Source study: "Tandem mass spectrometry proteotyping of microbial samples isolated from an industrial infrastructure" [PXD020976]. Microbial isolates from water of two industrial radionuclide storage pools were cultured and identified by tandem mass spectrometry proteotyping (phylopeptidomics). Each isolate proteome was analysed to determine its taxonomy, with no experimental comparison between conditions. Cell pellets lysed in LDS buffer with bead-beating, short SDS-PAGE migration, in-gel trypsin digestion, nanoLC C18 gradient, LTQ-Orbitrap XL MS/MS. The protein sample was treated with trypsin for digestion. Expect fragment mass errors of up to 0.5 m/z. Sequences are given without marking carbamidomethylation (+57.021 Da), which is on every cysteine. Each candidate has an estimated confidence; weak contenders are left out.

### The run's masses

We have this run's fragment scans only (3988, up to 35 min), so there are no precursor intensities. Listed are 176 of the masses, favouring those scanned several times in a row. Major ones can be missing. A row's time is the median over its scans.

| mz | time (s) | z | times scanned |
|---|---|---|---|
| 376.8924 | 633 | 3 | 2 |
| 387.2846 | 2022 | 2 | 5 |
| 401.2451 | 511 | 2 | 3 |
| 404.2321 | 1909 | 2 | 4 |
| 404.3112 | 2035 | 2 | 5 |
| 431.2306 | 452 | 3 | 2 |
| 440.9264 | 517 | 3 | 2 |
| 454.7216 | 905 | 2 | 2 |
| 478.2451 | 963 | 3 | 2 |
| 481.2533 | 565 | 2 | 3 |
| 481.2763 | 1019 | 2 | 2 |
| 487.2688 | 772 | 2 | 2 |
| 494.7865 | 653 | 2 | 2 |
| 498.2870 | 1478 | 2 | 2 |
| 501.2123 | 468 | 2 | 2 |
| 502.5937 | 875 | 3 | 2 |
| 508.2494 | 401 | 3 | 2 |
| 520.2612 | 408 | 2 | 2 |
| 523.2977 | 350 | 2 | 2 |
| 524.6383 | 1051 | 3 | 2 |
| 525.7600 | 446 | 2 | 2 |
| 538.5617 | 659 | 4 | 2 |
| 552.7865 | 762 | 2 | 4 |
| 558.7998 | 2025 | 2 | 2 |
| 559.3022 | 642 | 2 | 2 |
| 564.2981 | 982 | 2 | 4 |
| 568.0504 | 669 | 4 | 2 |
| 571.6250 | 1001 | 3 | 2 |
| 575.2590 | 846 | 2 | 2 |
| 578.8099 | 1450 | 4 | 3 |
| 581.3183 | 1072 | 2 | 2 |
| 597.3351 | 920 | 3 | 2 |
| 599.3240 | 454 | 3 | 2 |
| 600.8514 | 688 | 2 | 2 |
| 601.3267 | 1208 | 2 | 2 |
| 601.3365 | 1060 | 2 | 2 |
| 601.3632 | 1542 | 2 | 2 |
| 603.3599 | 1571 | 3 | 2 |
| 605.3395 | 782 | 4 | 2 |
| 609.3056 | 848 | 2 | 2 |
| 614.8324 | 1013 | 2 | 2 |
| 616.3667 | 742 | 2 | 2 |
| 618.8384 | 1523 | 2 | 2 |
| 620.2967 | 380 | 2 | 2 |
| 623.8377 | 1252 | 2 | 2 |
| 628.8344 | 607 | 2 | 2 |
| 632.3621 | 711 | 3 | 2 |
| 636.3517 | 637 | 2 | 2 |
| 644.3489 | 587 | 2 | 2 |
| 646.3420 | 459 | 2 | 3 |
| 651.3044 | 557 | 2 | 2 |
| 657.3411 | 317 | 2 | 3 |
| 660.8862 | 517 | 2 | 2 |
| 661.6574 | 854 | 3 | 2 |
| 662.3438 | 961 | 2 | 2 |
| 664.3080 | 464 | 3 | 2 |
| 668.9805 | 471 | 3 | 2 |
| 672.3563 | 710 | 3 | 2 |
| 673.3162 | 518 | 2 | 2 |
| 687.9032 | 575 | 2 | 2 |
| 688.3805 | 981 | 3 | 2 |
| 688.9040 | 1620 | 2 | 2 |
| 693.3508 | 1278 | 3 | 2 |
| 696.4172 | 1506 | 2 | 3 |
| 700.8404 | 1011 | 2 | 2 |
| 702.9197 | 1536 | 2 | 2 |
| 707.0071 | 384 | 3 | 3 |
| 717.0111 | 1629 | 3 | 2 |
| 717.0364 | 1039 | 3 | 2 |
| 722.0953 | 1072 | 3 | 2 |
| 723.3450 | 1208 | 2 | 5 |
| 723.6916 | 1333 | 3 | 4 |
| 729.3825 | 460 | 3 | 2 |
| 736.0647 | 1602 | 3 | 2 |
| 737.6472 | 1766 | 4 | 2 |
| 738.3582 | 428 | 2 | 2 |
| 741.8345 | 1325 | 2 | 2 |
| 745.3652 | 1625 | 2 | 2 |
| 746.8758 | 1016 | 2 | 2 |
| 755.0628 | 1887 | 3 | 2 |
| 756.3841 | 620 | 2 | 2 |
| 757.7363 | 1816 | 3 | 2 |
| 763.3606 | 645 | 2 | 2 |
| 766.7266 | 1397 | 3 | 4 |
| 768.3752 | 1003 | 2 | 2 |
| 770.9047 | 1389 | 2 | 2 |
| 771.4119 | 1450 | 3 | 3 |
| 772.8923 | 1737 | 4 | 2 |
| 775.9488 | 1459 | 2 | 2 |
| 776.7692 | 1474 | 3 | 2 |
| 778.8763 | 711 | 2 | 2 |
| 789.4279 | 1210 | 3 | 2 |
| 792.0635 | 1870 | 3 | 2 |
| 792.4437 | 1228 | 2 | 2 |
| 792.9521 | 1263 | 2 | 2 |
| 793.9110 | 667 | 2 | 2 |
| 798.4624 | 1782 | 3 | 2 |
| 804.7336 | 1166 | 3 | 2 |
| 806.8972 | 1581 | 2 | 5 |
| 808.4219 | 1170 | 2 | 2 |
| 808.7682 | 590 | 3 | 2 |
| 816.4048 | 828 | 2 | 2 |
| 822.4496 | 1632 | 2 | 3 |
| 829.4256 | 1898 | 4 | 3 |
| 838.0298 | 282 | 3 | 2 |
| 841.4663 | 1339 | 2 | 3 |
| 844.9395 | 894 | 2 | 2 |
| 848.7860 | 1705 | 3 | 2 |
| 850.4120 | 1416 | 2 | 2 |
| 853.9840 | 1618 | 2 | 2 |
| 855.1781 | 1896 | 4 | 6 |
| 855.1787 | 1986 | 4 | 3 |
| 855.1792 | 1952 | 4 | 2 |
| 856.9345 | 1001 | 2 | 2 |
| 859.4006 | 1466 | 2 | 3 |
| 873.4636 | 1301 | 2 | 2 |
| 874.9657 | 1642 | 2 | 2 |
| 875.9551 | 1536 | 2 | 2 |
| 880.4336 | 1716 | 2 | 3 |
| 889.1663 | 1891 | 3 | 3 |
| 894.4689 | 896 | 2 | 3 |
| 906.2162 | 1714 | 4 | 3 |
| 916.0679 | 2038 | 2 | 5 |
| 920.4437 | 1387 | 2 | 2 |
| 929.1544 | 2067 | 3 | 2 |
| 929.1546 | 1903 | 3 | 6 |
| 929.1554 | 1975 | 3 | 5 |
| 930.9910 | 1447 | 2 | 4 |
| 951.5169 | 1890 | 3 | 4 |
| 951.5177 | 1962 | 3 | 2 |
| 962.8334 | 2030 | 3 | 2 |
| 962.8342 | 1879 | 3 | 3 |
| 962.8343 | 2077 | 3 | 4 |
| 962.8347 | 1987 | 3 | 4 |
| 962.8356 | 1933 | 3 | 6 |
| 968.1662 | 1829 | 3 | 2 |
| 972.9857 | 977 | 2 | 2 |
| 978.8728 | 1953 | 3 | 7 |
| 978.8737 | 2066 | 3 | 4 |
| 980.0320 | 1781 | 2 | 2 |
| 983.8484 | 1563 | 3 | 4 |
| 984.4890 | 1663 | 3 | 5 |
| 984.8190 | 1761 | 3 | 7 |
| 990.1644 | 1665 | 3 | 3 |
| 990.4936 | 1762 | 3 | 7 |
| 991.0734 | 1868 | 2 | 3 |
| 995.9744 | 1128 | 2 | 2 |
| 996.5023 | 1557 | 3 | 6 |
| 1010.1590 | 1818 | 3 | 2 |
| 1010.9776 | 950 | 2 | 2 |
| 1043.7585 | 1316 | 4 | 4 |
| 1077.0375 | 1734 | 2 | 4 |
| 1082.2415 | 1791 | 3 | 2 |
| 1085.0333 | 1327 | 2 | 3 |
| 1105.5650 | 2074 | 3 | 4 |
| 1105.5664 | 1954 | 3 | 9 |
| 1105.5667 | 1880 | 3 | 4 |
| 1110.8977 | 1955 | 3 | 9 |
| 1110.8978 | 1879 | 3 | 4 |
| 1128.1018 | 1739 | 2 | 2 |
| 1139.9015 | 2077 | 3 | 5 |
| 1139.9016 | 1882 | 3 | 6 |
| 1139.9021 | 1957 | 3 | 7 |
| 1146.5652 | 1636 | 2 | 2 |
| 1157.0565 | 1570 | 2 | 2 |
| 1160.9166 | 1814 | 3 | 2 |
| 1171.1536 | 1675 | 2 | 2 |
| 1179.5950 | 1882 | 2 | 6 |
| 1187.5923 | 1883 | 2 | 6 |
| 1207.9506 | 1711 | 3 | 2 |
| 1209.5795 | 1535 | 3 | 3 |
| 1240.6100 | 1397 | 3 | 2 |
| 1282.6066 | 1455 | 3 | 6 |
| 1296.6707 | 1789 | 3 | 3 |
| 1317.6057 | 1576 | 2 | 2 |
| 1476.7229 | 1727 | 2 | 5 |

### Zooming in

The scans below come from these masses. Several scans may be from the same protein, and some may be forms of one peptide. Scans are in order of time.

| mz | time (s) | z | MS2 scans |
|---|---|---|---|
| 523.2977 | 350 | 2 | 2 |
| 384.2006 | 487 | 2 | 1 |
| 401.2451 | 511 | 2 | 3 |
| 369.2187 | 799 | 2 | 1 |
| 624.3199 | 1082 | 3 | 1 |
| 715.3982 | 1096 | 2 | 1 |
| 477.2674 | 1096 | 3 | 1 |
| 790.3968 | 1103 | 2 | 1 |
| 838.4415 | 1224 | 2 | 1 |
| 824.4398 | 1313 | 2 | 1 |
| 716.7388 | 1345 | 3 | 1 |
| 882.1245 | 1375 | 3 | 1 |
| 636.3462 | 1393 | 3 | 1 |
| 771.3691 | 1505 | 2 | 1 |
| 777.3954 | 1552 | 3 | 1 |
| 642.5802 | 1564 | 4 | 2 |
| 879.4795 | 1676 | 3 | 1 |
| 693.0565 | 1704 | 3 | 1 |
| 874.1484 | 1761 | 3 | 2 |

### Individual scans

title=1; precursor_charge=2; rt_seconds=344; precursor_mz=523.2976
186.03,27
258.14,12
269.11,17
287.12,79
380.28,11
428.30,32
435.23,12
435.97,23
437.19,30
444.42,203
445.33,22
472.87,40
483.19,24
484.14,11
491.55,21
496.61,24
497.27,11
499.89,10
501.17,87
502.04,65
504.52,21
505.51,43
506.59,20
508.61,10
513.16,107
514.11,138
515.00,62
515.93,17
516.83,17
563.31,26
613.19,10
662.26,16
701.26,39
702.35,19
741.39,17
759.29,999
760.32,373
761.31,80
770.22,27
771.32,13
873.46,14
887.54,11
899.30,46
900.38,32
Ion assignments:
563.31,y5
759.29,y7
444.42,y8^2+
472.87,y9^2+
287.12,b3
483.19,b5
770.22,b8
899.30,b9
514.11,p-18^2+
760.32,y7 isotope
771.32,b8 isotope
900.38,b9 isotope
Plausible peptides: {"TGKPVSSIEK": "99%"}

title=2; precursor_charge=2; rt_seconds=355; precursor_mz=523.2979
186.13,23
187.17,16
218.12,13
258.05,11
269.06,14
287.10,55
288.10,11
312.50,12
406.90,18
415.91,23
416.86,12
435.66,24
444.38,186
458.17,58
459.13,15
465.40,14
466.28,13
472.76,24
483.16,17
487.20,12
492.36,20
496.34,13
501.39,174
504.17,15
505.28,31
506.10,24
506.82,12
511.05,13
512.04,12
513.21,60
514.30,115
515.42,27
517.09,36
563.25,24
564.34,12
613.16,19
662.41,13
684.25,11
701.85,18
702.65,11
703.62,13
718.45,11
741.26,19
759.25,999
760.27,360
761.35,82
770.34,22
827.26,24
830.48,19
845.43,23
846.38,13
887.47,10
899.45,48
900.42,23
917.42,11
The same precursor as scan 1 and at about the same time. The peaks in common include scan 1's b3, b8, b9, y5, y7, y8^2+ and y9^2+.
Ion assignments:
563.25,y5
759.25,y7
444.38,y8^2+
472.76,y9^2+
287.10,b3
770.34,b8
899.45,b9
458.17,y4-18
514.30,p-18^2+
459.13,y4-18 isotope
564.34,y5 isotope
760.27,y7 isotope
900.42,b9 isotope
Plausible peptides: {"TGKPVSSIEK": "99%"}

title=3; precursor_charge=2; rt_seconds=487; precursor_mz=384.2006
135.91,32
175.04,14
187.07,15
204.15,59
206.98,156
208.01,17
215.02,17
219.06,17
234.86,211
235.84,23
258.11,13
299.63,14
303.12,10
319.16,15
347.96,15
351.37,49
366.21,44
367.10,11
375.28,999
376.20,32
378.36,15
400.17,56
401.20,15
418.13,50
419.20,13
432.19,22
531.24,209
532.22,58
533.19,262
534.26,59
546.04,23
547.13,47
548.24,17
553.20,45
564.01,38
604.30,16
Ion assignments:
204.15,y2
432.19,y4
533.19,y5
234.86,b2
564.01,b5
546.04,b5-18
206.98,a2
375.28,p-18^2+
534.26,y5 isotope
Plausible peptides: {"YATIDGK": "98%"}

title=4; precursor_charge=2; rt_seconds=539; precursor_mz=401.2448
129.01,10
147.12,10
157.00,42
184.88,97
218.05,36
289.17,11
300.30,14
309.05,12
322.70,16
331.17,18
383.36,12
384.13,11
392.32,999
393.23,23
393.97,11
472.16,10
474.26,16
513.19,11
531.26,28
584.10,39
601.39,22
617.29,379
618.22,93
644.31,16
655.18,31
Ion assignments:
218.05,y2
617.29,y6
184.88,b2
584.10,b6
655.18,b7
157.00,a2
392.32,p-18^2+
618.22,y6 isotope
Plausible peptides: {"ALSQIAAK": "65%"}

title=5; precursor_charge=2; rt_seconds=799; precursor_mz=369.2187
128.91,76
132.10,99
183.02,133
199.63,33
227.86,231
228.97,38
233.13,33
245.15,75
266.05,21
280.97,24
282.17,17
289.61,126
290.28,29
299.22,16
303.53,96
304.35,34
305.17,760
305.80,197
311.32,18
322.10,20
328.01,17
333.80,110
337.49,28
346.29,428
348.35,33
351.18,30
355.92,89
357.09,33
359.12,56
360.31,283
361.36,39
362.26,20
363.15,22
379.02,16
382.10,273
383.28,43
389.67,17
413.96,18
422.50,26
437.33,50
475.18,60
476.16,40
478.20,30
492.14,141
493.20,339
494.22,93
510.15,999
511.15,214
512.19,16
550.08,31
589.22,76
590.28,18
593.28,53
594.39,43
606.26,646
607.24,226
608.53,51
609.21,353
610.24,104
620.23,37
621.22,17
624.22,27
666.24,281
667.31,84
Ion assignments:
132.10,y1
245.15,y2
382.10,y3
510.15,y4
609.21,y5
305.17,y5^2+
666.24,y6
333.80,y6^2+
128.91,b2
227.86,b3
355.92,b4
493.20,b5
606.26,b6
303.53,b6^2+
492.14,y4-18
475.18,b5-18
589.22,b6-17
360.31,p-18^2+
383.28,y3 isotope
494.22,b5 isotope
511.15,y4 isotope
590.28,b6-17 isotope
607.24,b6 isotope
610.24,y5 isotope
667.31,y6 isotope
Plausible peptides: {"AGVQHLL": "99%"}

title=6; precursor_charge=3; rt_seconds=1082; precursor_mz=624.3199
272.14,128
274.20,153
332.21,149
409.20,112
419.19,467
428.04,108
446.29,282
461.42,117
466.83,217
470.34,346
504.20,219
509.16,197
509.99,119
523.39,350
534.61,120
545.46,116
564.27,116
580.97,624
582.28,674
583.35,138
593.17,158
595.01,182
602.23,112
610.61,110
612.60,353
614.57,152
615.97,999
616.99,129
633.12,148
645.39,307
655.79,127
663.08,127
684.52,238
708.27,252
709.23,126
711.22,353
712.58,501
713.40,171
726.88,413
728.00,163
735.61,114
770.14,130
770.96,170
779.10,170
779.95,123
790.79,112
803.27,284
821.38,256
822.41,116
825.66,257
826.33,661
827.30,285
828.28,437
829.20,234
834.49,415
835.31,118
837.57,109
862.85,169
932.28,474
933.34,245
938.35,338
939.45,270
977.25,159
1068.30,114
Ion assignments:
332.21,y3
419.19,y4
582.28,y5
711.22,y6
826.33,y7
470.34,y8^2+
684.52,y12^2+
504.20,b4
466.83,b8^2+
523.39,b9^2+
580.97,b10^2+
645.39,b11^2+
726.88,b12^2+
834.49,b14^2+
862.85,b15^2+
583.35,y5 isotope
827.30,y7 isotope
Plausible peptides: {"YKIVEGLEIDEYSQGK": "99%"}

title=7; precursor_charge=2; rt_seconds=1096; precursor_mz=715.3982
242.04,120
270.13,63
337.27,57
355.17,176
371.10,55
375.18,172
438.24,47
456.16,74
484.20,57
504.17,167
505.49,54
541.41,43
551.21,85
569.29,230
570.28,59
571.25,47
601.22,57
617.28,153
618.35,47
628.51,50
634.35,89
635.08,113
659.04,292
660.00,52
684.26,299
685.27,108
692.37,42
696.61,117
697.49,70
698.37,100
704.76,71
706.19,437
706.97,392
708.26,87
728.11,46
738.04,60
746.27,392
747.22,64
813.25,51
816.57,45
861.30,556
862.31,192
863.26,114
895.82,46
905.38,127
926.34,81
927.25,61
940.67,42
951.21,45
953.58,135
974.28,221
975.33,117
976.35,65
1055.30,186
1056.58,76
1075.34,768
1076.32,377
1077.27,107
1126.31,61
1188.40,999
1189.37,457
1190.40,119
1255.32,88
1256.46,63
Ion assignments:
375.18,y3
504.17,y4
617.28,y5
746.27,y6
861.30,y7
974.28,y8
1075.34,y9
1188.40,y10
659.04,y11^2+
242.04,b2
355.17,b3
456.16,b4
569.29,b5
684.26,b6
813.25,b7
926.34,b8
1055.30,b9
728.11,y6-18
337.27,b3-18
438.24,b4-18
551.21,b5-18
541.41,a5
706.19,p-18^2+
570.28,b5 isotope
618.35,y5 isotope
685.27,b6 isotope
747.22,y6 isotope
862.31,y7 isotope
927.25,b8 isotope
975.33,y8 isotope
1076.32,y9 isotope
1189.37,y10 isotope
Plausible peptides: {"IKITLDELEAER": "99%"}

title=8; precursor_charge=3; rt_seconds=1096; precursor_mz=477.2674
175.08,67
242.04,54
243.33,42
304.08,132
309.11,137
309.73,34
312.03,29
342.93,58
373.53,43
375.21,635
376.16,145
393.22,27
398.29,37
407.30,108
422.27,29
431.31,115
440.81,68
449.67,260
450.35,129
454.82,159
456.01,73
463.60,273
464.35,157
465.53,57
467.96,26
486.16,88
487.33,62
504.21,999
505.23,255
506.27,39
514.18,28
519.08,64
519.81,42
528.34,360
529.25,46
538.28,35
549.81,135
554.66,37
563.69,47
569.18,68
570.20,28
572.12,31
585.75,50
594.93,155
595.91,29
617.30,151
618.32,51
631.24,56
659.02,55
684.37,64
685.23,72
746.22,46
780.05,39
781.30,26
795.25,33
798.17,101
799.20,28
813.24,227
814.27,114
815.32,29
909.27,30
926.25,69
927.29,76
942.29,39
Same neutral mass as scan 7, at another charge and at about the same time. Recurring here: that scan's b2, b6, b7, y3, y4, y5, y6 and y11^2+.
Ion assignments:
175.08,y1
304.08,y2
375.21,y3
504.21,y4
617.30,y5
309.11,y5^2+
746.22,y6
431.31,y7^2+
538.28,y9^2+
594.93,y10^2+
659.02,y11^2+
242.04,b2
684.37,b6
813.24,b7
407.30,b7^2+
463.60,b8^2+
528.34,b9^2+
486.16,y4-18
454.82,b8-18^2+
376.16,y3 isotope
505.23,y4 isotope
618.32,y5 isotope
814.27,b7 isotope
Plausible peptides: {"IKITLDELEAER": "99%"}

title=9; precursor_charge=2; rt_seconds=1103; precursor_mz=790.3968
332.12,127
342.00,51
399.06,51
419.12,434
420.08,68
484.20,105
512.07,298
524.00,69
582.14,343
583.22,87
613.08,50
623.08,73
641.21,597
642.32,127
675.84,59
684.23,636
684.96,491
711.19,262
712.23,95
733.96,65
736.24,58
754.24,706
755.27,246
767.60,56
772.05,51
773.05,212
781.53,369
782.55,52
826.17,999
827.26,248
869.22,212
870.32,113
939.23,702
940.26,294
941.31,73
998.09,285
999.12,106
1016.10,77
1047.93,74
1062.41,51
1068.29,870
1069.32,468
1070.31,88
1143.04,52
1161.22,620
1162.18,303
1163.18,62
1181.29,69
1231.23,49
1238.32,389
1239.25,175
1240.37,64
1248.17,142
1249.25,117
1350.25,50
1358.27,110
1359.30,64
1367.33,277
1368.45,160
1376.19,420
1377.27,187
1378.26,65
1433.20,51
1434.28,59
Compared with scan 6, the neutral mass is about 291.16 Da lighter. Recurring here: that scan's y3, y4, y5, y6, y7 and y12^2+.
Ion assignments:
332.12,y3
419.12,y4
582.14,y5
711.19,y6
826.17,y7
939.23,y8
1068.29,y9
1181.29,y10
1238.32,y11
1367.33,y12
684.23,y12^2+
733.96,y13^2+
342.00,b3
399.06,b4
512.07,b5
641.21,b6
754.24,b7
869.22,b8
998.09,b9
1161.22,b10
1248.17,b11
623.08,b6-18
736.24,b7-18
1358.27,b12-18
484.20,a5
613.08,a6
781.53,p-18^2+
420.08,y4 isotope
583.22,y5 isotope
642.32,b6 isotope
712.23,y6 isotope
755.27,b7 isotope
827.26,y7 isotope
870.32,b8 isotope
940.26,y8 isotope
999.12,b9 isotope
1069.32,y9 isotope
1162.18,b10 isotope
1239.25,y11 isotope
1249.25,b11 isotope
1368.45,y12 isotope
Plausible peptides: {"IVEGLEIDEYSQGK": "99%"}

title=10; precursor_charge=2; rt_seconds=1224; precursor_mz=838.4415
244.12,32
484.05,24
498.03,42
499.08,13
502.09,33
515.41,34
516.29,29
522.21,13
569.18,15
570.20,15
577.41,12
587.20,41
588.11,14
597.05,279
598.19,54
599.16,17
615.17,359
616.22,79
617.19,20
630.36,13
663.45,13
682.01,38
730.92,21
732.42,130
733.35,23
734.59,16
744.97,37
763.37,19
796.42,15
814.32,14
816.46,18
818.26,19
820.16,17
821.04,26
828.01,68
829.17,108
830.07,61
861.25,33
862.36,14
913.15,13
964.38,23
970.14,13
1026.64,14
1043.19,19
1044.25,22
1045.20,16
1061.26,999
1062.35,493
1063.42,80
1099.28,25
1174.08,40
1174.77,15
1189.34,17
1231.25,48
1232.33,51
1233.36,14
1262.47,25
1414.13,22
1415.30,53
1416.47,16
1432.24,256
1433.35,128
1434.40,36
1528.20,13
Ion assignments:
244.12,y2
964.38,y9
1061.26,y10
732.42,y14^2+
502.09,b5
615.17,b6
1099.28,b11
1262.47,b12
1044.25,y10-17
484.05,b5-18
597.05,b6-18
587.20,a6
829.17,p-18^2+
598.19,b6-18 isotope
1045.20,y10-17 isotope
1062.35,y10 isotope
Plausible peptides: {"IVTMGIPSNGEYGIPK": "99%"}

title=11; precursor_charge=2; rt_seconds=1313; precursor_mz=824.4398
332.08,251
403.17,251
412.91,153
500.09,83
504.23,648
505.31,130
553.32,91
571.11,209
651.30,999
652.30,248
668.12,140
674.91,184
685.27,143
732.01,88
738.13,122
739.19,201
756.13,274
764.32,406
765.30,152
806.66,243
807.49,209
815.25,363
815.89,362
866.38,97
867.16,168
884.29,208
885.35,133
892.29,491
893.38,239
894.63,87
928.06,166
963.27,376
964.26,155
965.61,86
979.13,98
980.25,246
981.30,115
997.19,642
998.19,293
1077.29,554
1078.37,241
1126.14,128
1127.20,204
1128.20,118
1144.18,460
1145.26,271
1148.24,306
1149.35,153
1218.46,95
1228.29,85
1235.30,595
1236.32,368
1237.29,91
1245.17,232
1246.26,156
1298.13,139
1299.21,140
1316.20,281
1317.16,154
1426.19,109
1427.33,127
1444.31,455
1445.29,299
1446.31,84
Ion assignments:
332.08,y3
403.17,y4
504.23,y5
651.30,y6
764.32,y7
892.29,y8
963.27,y9
1077.29,y10
1148.24,y11
1235.30,y12
674.91,y13^2+
412.91,b4
500.09,b5
571.11,b6
685.27,b7
756.13,b8
884.29,b9
997.19,b10
1144.18,b11
1444.31,b14
1218.46,y12-17
668.12,b7-17
738.13,b8-18
739.19,b8-17
867.16,b9-17
979.13,b10-18
980.25,b10-17
1228.29,b12-17
815.25,p-18^2+
505.31,y5 isotope
652.30,y6 isotope
765.30,y7 isotope
885.35,b9 isotope
893.38,y8 isotope
964.26,y9 isotope
981.30,b10-17 isotope
998.19,b10 isotope
1078.37,y10 isotope
1145.26,b11 isotope
1149.35,y11 isotope
1236.32,y12 isotope
1445.29,b14 isotope
Plausible peptides: {"ADLLSANAQIFTAQGK": "99%"}

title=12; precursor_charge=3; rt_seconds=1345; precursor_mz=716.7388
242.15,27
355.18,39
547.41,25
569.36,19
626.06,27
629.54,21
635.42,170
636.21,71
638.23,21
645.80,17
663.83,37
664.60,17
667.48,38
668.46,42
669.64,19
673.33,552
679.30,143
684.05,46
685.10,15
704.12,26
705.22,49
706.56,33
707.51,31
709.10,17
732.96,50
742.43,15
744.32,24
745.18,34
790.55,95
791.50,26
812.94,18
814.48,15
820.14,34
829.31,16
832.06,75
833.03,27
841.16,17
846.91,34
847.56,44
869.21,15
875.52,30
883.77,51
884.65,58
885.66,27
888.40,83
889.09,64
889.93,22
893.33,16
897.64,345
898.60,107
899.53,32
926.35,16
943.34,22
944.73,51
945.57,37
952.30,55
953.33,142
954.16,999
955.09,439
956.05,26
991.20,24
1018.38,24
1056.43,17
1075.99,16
Relative to scan 8, this peptide measures about 718.41 Da heavier. Recurring here: scan 8's b2. Moved by the same mass, divided by the ion's charge: that scan's y5^2+ to 668.46 (y12^2+ here), y7^2+ to 790.55 (y14^2+ here), y9^2+ to 897.64 (y16^2+ here), y10^2+ to 954.16 (y17^2+ here).
Ion assignments:
668.46,y12^2+
790.55,y14^2+
846.91,y15^2+
897.64,y16^2+
954.16,y17^2+
679.30,y18^3+
242.15,b2
355.18,b3
706.56,b12^2+
820.14,b15^2+
635.42,b17^3+
673.33,b18^3+
888.40,y16-18^2+
Plausible peptides: {"IKITLDELEAERAGVQHLL": "99%"}

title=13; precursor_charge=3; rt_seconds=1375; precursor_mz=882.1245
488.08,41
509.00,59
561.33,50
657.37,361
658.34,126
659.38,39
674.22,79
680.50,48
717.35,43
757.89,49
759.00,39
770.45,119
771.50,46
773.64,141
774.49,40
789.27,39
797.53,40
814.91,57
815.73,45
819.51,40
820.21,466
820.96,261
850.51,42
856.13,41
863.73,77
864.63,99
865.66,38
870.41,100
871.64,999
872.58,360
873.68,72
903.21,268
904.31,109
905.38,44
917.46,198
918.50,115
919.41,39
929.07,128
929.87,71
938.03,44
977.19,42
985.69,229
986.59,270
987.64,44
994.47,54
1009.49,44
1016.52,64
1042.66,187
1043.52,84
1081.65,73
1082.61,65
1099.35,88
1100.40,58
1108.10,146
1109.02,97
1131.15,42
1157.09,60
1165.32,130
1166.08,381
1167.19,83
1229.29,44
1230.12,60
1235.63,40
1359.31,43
Ion assignments:
657.37,y6
770.45,y7
917.46,y8
1016.52,y9
680.50,y12^2+
773.64,y13^2+
871.64,y15^2+
1042.66,y18^2+
1108.10,y19^2+
1166.08,y20^2+
820.21,y21^3+
561.33,b5
674.22,b6
903.21,b8
864.63,b15^2+
938.03,b16^2+
994.47,b17^2+
1235.63,b22^2+
929.07,y16^2+ or b16-18^2+
985.69,b17-18^2+ or y17^2+
658.34,y6 isotope
771.50,y7 isotope
904.31,b8 isotope
918.50,y8 isotope
Plausible peptides: {"SVKDMINDPVWNNDVFLPTVGKR": "99%"}

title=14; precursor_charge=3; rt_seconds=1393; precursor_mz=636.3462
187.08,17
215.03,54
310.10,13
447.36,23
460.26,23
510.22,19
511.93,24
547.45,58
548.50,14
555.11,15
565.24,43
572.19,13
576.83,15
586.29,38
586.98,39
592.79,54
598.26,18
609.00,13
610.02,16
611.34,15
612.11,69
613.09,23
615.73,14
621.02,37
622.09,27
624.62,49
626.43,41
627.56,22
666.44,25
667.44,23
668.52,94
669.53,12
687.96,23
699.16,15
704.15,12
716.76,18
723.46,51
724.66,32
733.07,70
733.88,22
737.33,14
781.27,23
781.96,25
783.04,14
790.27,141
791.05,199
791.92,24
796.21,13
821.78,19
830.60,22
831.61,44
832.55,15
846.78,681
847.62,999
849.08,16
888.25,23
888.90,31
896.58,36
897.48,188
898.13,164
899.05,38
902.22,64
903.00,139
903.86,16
Against scan 12, this peptide measures about 241.18 Da lighter. Recurring here: that scan's y12^2+, y14^2+, y15^2+ and y16^2+.
Ion assignments:
666.44,y6
447.36,y8^2+
511.93,y9^2+
547.45,y10^2+
668.52,y12^2+
733.07,y13^2+
790.27,y14^2+
846.78,y15^2+
897.48,y16^2+
215.03,b2
Plausible peptides: {"ITLDELEAERAGVQHLL": "99%"}

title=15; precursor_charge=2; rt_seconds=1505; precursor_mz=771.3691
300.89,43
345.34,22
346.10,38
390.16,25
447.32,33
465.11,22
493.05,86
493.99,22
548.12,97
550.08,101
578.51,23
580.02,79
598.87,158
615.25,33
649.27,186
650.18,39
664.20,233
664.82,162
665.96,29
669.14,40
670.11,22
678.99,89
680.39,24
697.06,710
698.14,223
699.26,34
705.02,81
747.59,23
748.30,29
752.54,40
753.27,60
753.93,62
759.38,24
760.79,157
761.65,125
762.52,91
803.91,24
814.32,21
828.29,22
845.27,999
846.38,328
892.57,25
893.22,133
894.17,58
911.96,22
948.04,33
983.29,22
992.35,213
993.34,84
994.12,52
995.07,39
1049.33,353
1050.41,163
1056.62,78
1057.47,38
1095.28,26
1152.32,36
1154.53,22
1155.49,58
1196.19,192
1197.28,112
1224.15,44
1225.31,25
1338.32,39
Ion assignments:
548.12,y5
649.27,y6
748.30,y7
845.27,y8
992.35,y9
1049.33,y10
598.87,y11^2+
664.20,y12^2+
346.10,b3
493.05,b4
550.08,b5
697.06,b6
893.22,b8
1095.28,b10
1338.32,b12
828.29,y8-17
465.11,a4
669.14,a6
493.99,b4 isotope
650.18,y6 isotope
698.14,b6 isotope
846.38,y8 isotope
894.17,b8 isotope
993.34,y9 isotope
1050.41,y10 isotope
Plausible peptides: {"DVMFGFPVTTENGK": "99%"}

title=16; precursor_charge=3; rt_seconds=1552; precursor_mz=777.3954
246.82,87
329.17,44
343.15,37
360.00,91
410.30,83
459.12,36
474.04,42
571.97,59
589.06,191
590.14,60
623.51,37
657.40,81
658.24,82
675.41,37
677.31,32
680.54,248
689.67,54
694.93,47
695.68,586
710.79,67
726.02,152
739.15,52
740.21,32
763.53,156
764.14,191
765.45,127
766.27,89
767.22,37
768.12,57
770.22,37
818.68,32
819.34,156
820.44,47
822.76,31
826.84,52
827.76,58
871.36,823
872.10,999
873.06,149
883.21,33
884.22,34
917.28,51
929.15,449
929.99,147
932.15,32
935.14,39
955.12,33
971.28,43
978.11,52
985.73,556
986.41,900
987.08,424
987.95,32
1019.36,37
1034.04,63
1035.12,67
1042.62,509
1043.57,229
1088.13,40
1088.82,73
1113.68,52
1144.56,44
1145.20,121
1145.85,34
Against scan 13, the neutral mass is about 314.19 Da lighter. Shared peaks include scan 13's y6, y7, y8, y12^2+, y15^2+ and y18^2+. Moved by the same mass: that scan's b5 to 246.82 (b2 here), b8 to 589.06 (b5 here).
Ion assignments:
657.40,y6
770.22,y7
917.28,y8
623.51,y11^2+
680.54,y12^2+
822.76,y14^2+
871.36,y15^2+
929.15,y16^2+
1042.62,y18^2+
695.68,y18^3+
246.82,b2
474.04,b4
589.06,b5
971.28,b8
360.00,y3 or b3
658.24,a6 or b11^2+
985.73,b17^2+ or y17^2+
590.14,b5 isotope
Plausible peptides: {"DMINDPVWNNDVFLPTVGKR": "99%"}

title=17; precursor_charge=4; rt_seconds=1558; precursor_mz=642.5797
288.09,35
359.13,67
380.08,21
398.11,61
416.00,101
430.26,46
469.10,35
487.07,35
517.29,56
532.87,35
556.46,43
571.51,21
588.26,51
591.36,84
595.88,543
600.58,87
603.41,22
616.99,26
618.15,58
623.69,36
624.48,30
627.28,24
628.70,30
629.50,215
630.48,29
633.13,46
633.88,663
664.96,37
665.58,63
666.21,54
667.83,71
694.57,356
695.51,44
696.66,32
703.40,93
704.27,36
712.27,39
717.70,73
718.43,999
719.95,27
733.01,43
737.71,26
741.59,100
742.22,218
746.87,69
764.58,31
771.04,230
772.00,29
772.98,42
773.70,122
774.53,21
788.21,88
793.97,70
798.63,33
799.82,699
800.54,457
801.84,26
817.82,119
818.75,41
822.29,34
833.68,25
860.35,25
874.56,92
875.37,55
Ion assignments:
742.22,y13^2+
694.57,y20^3+
718.43,y21^3+
771.04,y23^3+
799.82,y24^3+
600.58,b14^2+
416.00,b5 or b10^2+
Plausible peptides: {"GLSSAASAANAAIDHVRDWVLGSNGK": "90%"}

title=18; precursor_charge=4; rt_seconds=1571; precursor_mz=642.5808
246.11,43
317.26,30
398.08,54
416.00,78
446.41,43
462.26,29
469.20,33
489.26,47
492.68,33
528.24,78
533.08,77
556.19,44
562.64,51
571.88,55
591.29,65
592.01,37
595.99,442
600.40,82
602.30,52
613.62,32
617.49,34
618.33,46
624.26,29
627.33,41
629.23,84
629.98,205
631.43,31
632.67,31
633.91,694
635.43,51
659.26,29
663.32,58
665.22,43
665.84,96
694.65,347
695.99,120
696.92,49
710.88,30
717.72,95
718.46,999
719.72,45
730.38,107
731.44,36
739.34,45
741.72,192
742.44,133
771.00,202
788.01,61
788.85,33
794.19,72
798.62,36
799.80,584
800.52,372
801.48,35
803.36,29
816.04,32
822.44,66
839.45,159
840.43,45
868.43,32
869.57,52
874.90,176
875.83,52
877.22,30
Same precursor as scan 17 and at about the same time. Shared peaks include scan 17's y20^3+, y23^3+ and y24^3+.
Ion assignments:
462.26,y5
694.65,y20^3+
771.00,y23^3+
799.80,y24^3+
627.33,b8-18
718.46,y21^3+ or b16^2+
741.72,y13^2+ or y22^3+
Plausible peptides: {"GLSSAASAANAAIDHVRDWVLGSNGK": "98%"}

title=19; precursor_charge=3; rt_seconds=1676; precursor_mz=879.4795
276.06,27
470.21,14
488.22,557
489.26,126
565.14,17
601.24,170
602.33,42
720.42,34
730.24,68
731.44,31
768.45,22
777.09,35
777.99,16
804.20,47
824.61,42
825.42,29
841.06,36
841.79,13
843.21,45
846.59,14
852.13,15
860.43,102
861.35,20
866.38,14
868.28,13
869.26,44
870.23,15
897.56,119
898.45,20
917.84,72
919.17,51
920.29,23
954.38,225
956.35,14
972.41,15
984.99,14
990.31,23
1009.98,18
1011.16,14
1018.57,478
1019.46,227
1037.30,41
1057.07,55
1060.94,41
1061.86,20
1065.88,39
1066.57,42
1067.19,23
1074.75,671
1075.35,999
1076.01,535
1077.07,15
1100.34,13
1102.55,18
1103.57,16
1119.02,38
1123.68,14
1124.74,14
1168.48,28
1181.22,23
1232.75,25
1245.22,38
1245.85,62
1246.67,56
Ion assignments:
276.06,y2
488.22,y4
601.24,y5
730.24,y6
843.21,y7
720.42,b14^2+
777.09,b15^2+
841.06,b16^2+
897.56,b17^2+
954.38,b18^2+
1018.57,b19^2+
1075.35,b20^2+
1181.22,b22^2+
1245.85,b23^2+
489.26,y4 isotope
602.33,y5 isotope
Plausible peptides: {"IAAGEM(ox)LGKDQPVILQLLEIPDEK": "90%"}

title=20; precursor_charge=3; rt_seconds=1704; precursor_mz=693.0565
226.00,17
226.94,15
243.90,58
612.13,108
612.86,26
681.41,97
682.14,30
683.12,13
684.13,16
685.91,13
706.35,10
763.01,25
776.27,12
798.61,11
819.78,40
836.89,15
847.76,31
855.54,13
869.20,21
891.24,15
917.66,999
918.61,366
Ion assignments:
763.01,y13^2+
819.78,y14^2+
869.20,y15^2+
917.66,y16^2+
612.13,y16^3+
243.90,b2
Plausible peptides: {"DQPVILQLLEIPDEKAQK": "90%"}

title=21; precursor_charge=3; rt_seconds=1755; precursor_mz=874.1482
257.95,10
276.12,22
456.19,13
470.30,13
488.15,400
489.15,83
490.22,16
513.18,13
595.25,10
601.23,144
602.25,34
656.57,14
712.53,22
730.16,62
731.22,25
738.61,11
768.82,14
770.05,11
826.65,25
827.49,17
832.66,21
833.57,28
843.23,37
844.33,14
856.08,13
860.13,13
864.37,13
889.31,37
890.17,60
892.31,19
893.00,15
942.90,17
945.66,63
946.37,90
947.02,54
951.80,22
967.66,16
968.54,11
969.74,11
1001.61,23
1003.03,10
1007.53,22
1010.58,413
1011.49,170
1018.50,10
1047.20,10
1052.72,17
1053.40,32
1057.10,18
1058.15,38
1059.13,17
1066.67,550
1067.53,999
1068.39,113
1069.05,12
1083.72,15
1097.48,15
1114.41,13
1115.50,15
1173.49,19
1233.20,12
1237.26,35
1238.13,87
Against scan 19, the neutral mass is about 15.99 Da lighter. The peaks in common include scan 19's y2, y4, y5, y6 and y7. Moved by the same mass, divided by the ion's charge: scan 19's b14^2+ to 712.53, b17^2+ to 889.31, b18^2+ to 946.37, b19^2+ to 1010.58, b20^2+ to 1067.53.
Ion assignments:
276.12,y2
488.15,y4
601.23,y5
730.16,y6
843.23,y7
712.53,b14^2+
889.31,b17^2+
946.37,b18^2+
1010.58,b19^2+
1067.53,b20^2+
1238.13,b23^2+
1001.61,b19-18^2+
1058.15,b20-18^2+
489.15,y4 isotope
602.25,y5 isotope
731.22,y6 isotope
844.33,y7 isotope
Plausible peptides: {"IAAGEMLGKDQPVILQLLEIPDEK": "99%"}

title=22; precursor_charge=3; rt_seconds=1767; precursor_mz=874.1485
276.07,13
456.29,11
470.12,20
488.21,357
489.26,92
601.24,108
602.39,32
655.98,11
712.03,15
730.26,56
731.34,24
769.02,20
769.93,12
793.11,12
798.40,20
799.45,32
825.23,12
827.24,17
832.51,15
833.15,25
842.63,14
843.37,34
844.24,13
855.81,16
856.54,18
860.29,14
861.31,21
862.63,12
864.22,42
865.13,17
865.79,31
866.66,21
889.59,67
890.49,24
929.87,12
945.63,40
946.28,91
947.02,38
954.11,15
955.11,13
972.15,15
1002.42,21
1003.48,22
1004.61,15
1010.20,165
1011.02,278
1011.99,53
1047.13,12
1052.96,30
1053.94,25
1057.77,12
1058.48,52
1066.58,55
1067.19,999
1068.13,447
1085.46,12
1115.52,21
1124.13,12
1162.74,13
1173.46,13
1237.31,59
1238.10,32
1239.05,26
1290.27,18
Same precursor as scan 21 and at about the same time. Recurring here: that scan's b17^2+, b18^2+, b19^2+, b20^2+, y4, y5, y6 and y7.
Ion assignments:
488.21,y4
601.24,y5
730.26,y6
843.37,y7
769.02,b15^2+
833.15,b16^2+
889.59,b17^2+
946.28,b18^2+
1011.02,b19^2+
1067.19,b20^2+
1115.52,b21^2+
1066.58,y9-18
489.26,y4 isotope
602.39,y5 isotope
731.34,y6 isotope
844.24,y7 isotope
Plausible peptides: {"IAAGEMLGKDQPVILQLLEIPDEK": "90%"}

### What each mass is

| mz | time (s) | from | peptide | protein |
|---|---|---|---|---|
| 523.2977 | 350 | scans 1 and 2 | TGKPVSSIEK | mdh |
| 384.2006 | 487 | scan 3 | YATIDGK | mdh |
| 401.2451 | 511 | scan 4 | ALSQIAAK (uncertain) | mdh, if the peptide is right |
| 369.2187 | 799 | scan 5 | AGVQHLL | mdh |
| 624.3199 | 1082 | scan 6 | YKIVEGLEIDEYSQGK | mdh |
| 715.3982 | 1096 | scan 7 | IKITLDELEAER | a variant or close relative of mdh |
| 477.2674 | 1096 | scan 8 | IKITLDELEAER | a variant or close relative of mdh |
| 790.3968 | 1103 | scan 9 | IVEGLEIDEYSQGK | mdh |
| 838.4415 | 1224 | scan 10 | IVTMGIPSNGEYGIPK | mdh |
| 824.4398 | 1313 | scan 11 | ADLLSANAQIFTAQGK | a variant or close relative of mdh |
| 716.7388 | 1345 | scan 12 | IKITLDELEAERAGVQHLL | a variant or close relative of mdh |
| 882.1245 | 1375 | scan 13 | SVKDMINDPVWNNDVFLPTVGKR | mdh |
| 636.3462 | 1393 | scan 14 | ITLDELEAERAGVQHLL | a variant or close relative of mdh |
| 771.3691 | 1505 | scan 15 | DVMFGFPVTTENGK | mdh |
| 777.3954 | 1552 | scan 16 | DMINDPVWNNDVFLPTVGKR | mdh |
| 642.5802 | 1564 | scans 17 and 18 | GLSSAASAANAAIDHVRDWVLGSNGK | a variant or close relative of mdh |
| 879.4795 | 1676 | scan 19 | IAAGEM(ox)LGKDQPVILQLLEIPDEK | mdh |
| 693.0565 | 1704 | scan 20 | DQPVILQLLEIPDEKAQK | mdh |
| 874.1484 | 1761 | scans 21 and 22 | IAAGEMLGKDQPVILQLLEIPDEK | mdh |

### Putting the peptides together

- Scans 1, 2, 3, 5, 6, 7, 8, 9, 10, 11, 12, 13, 14, 15, 16, 17, 18, 19, 20, 21 and 22: 16 peptides of Malate dehydrogenase (mdh, B2U705, Ralstonia pickettii) or of its close relatives. Scan 4 may belong here too.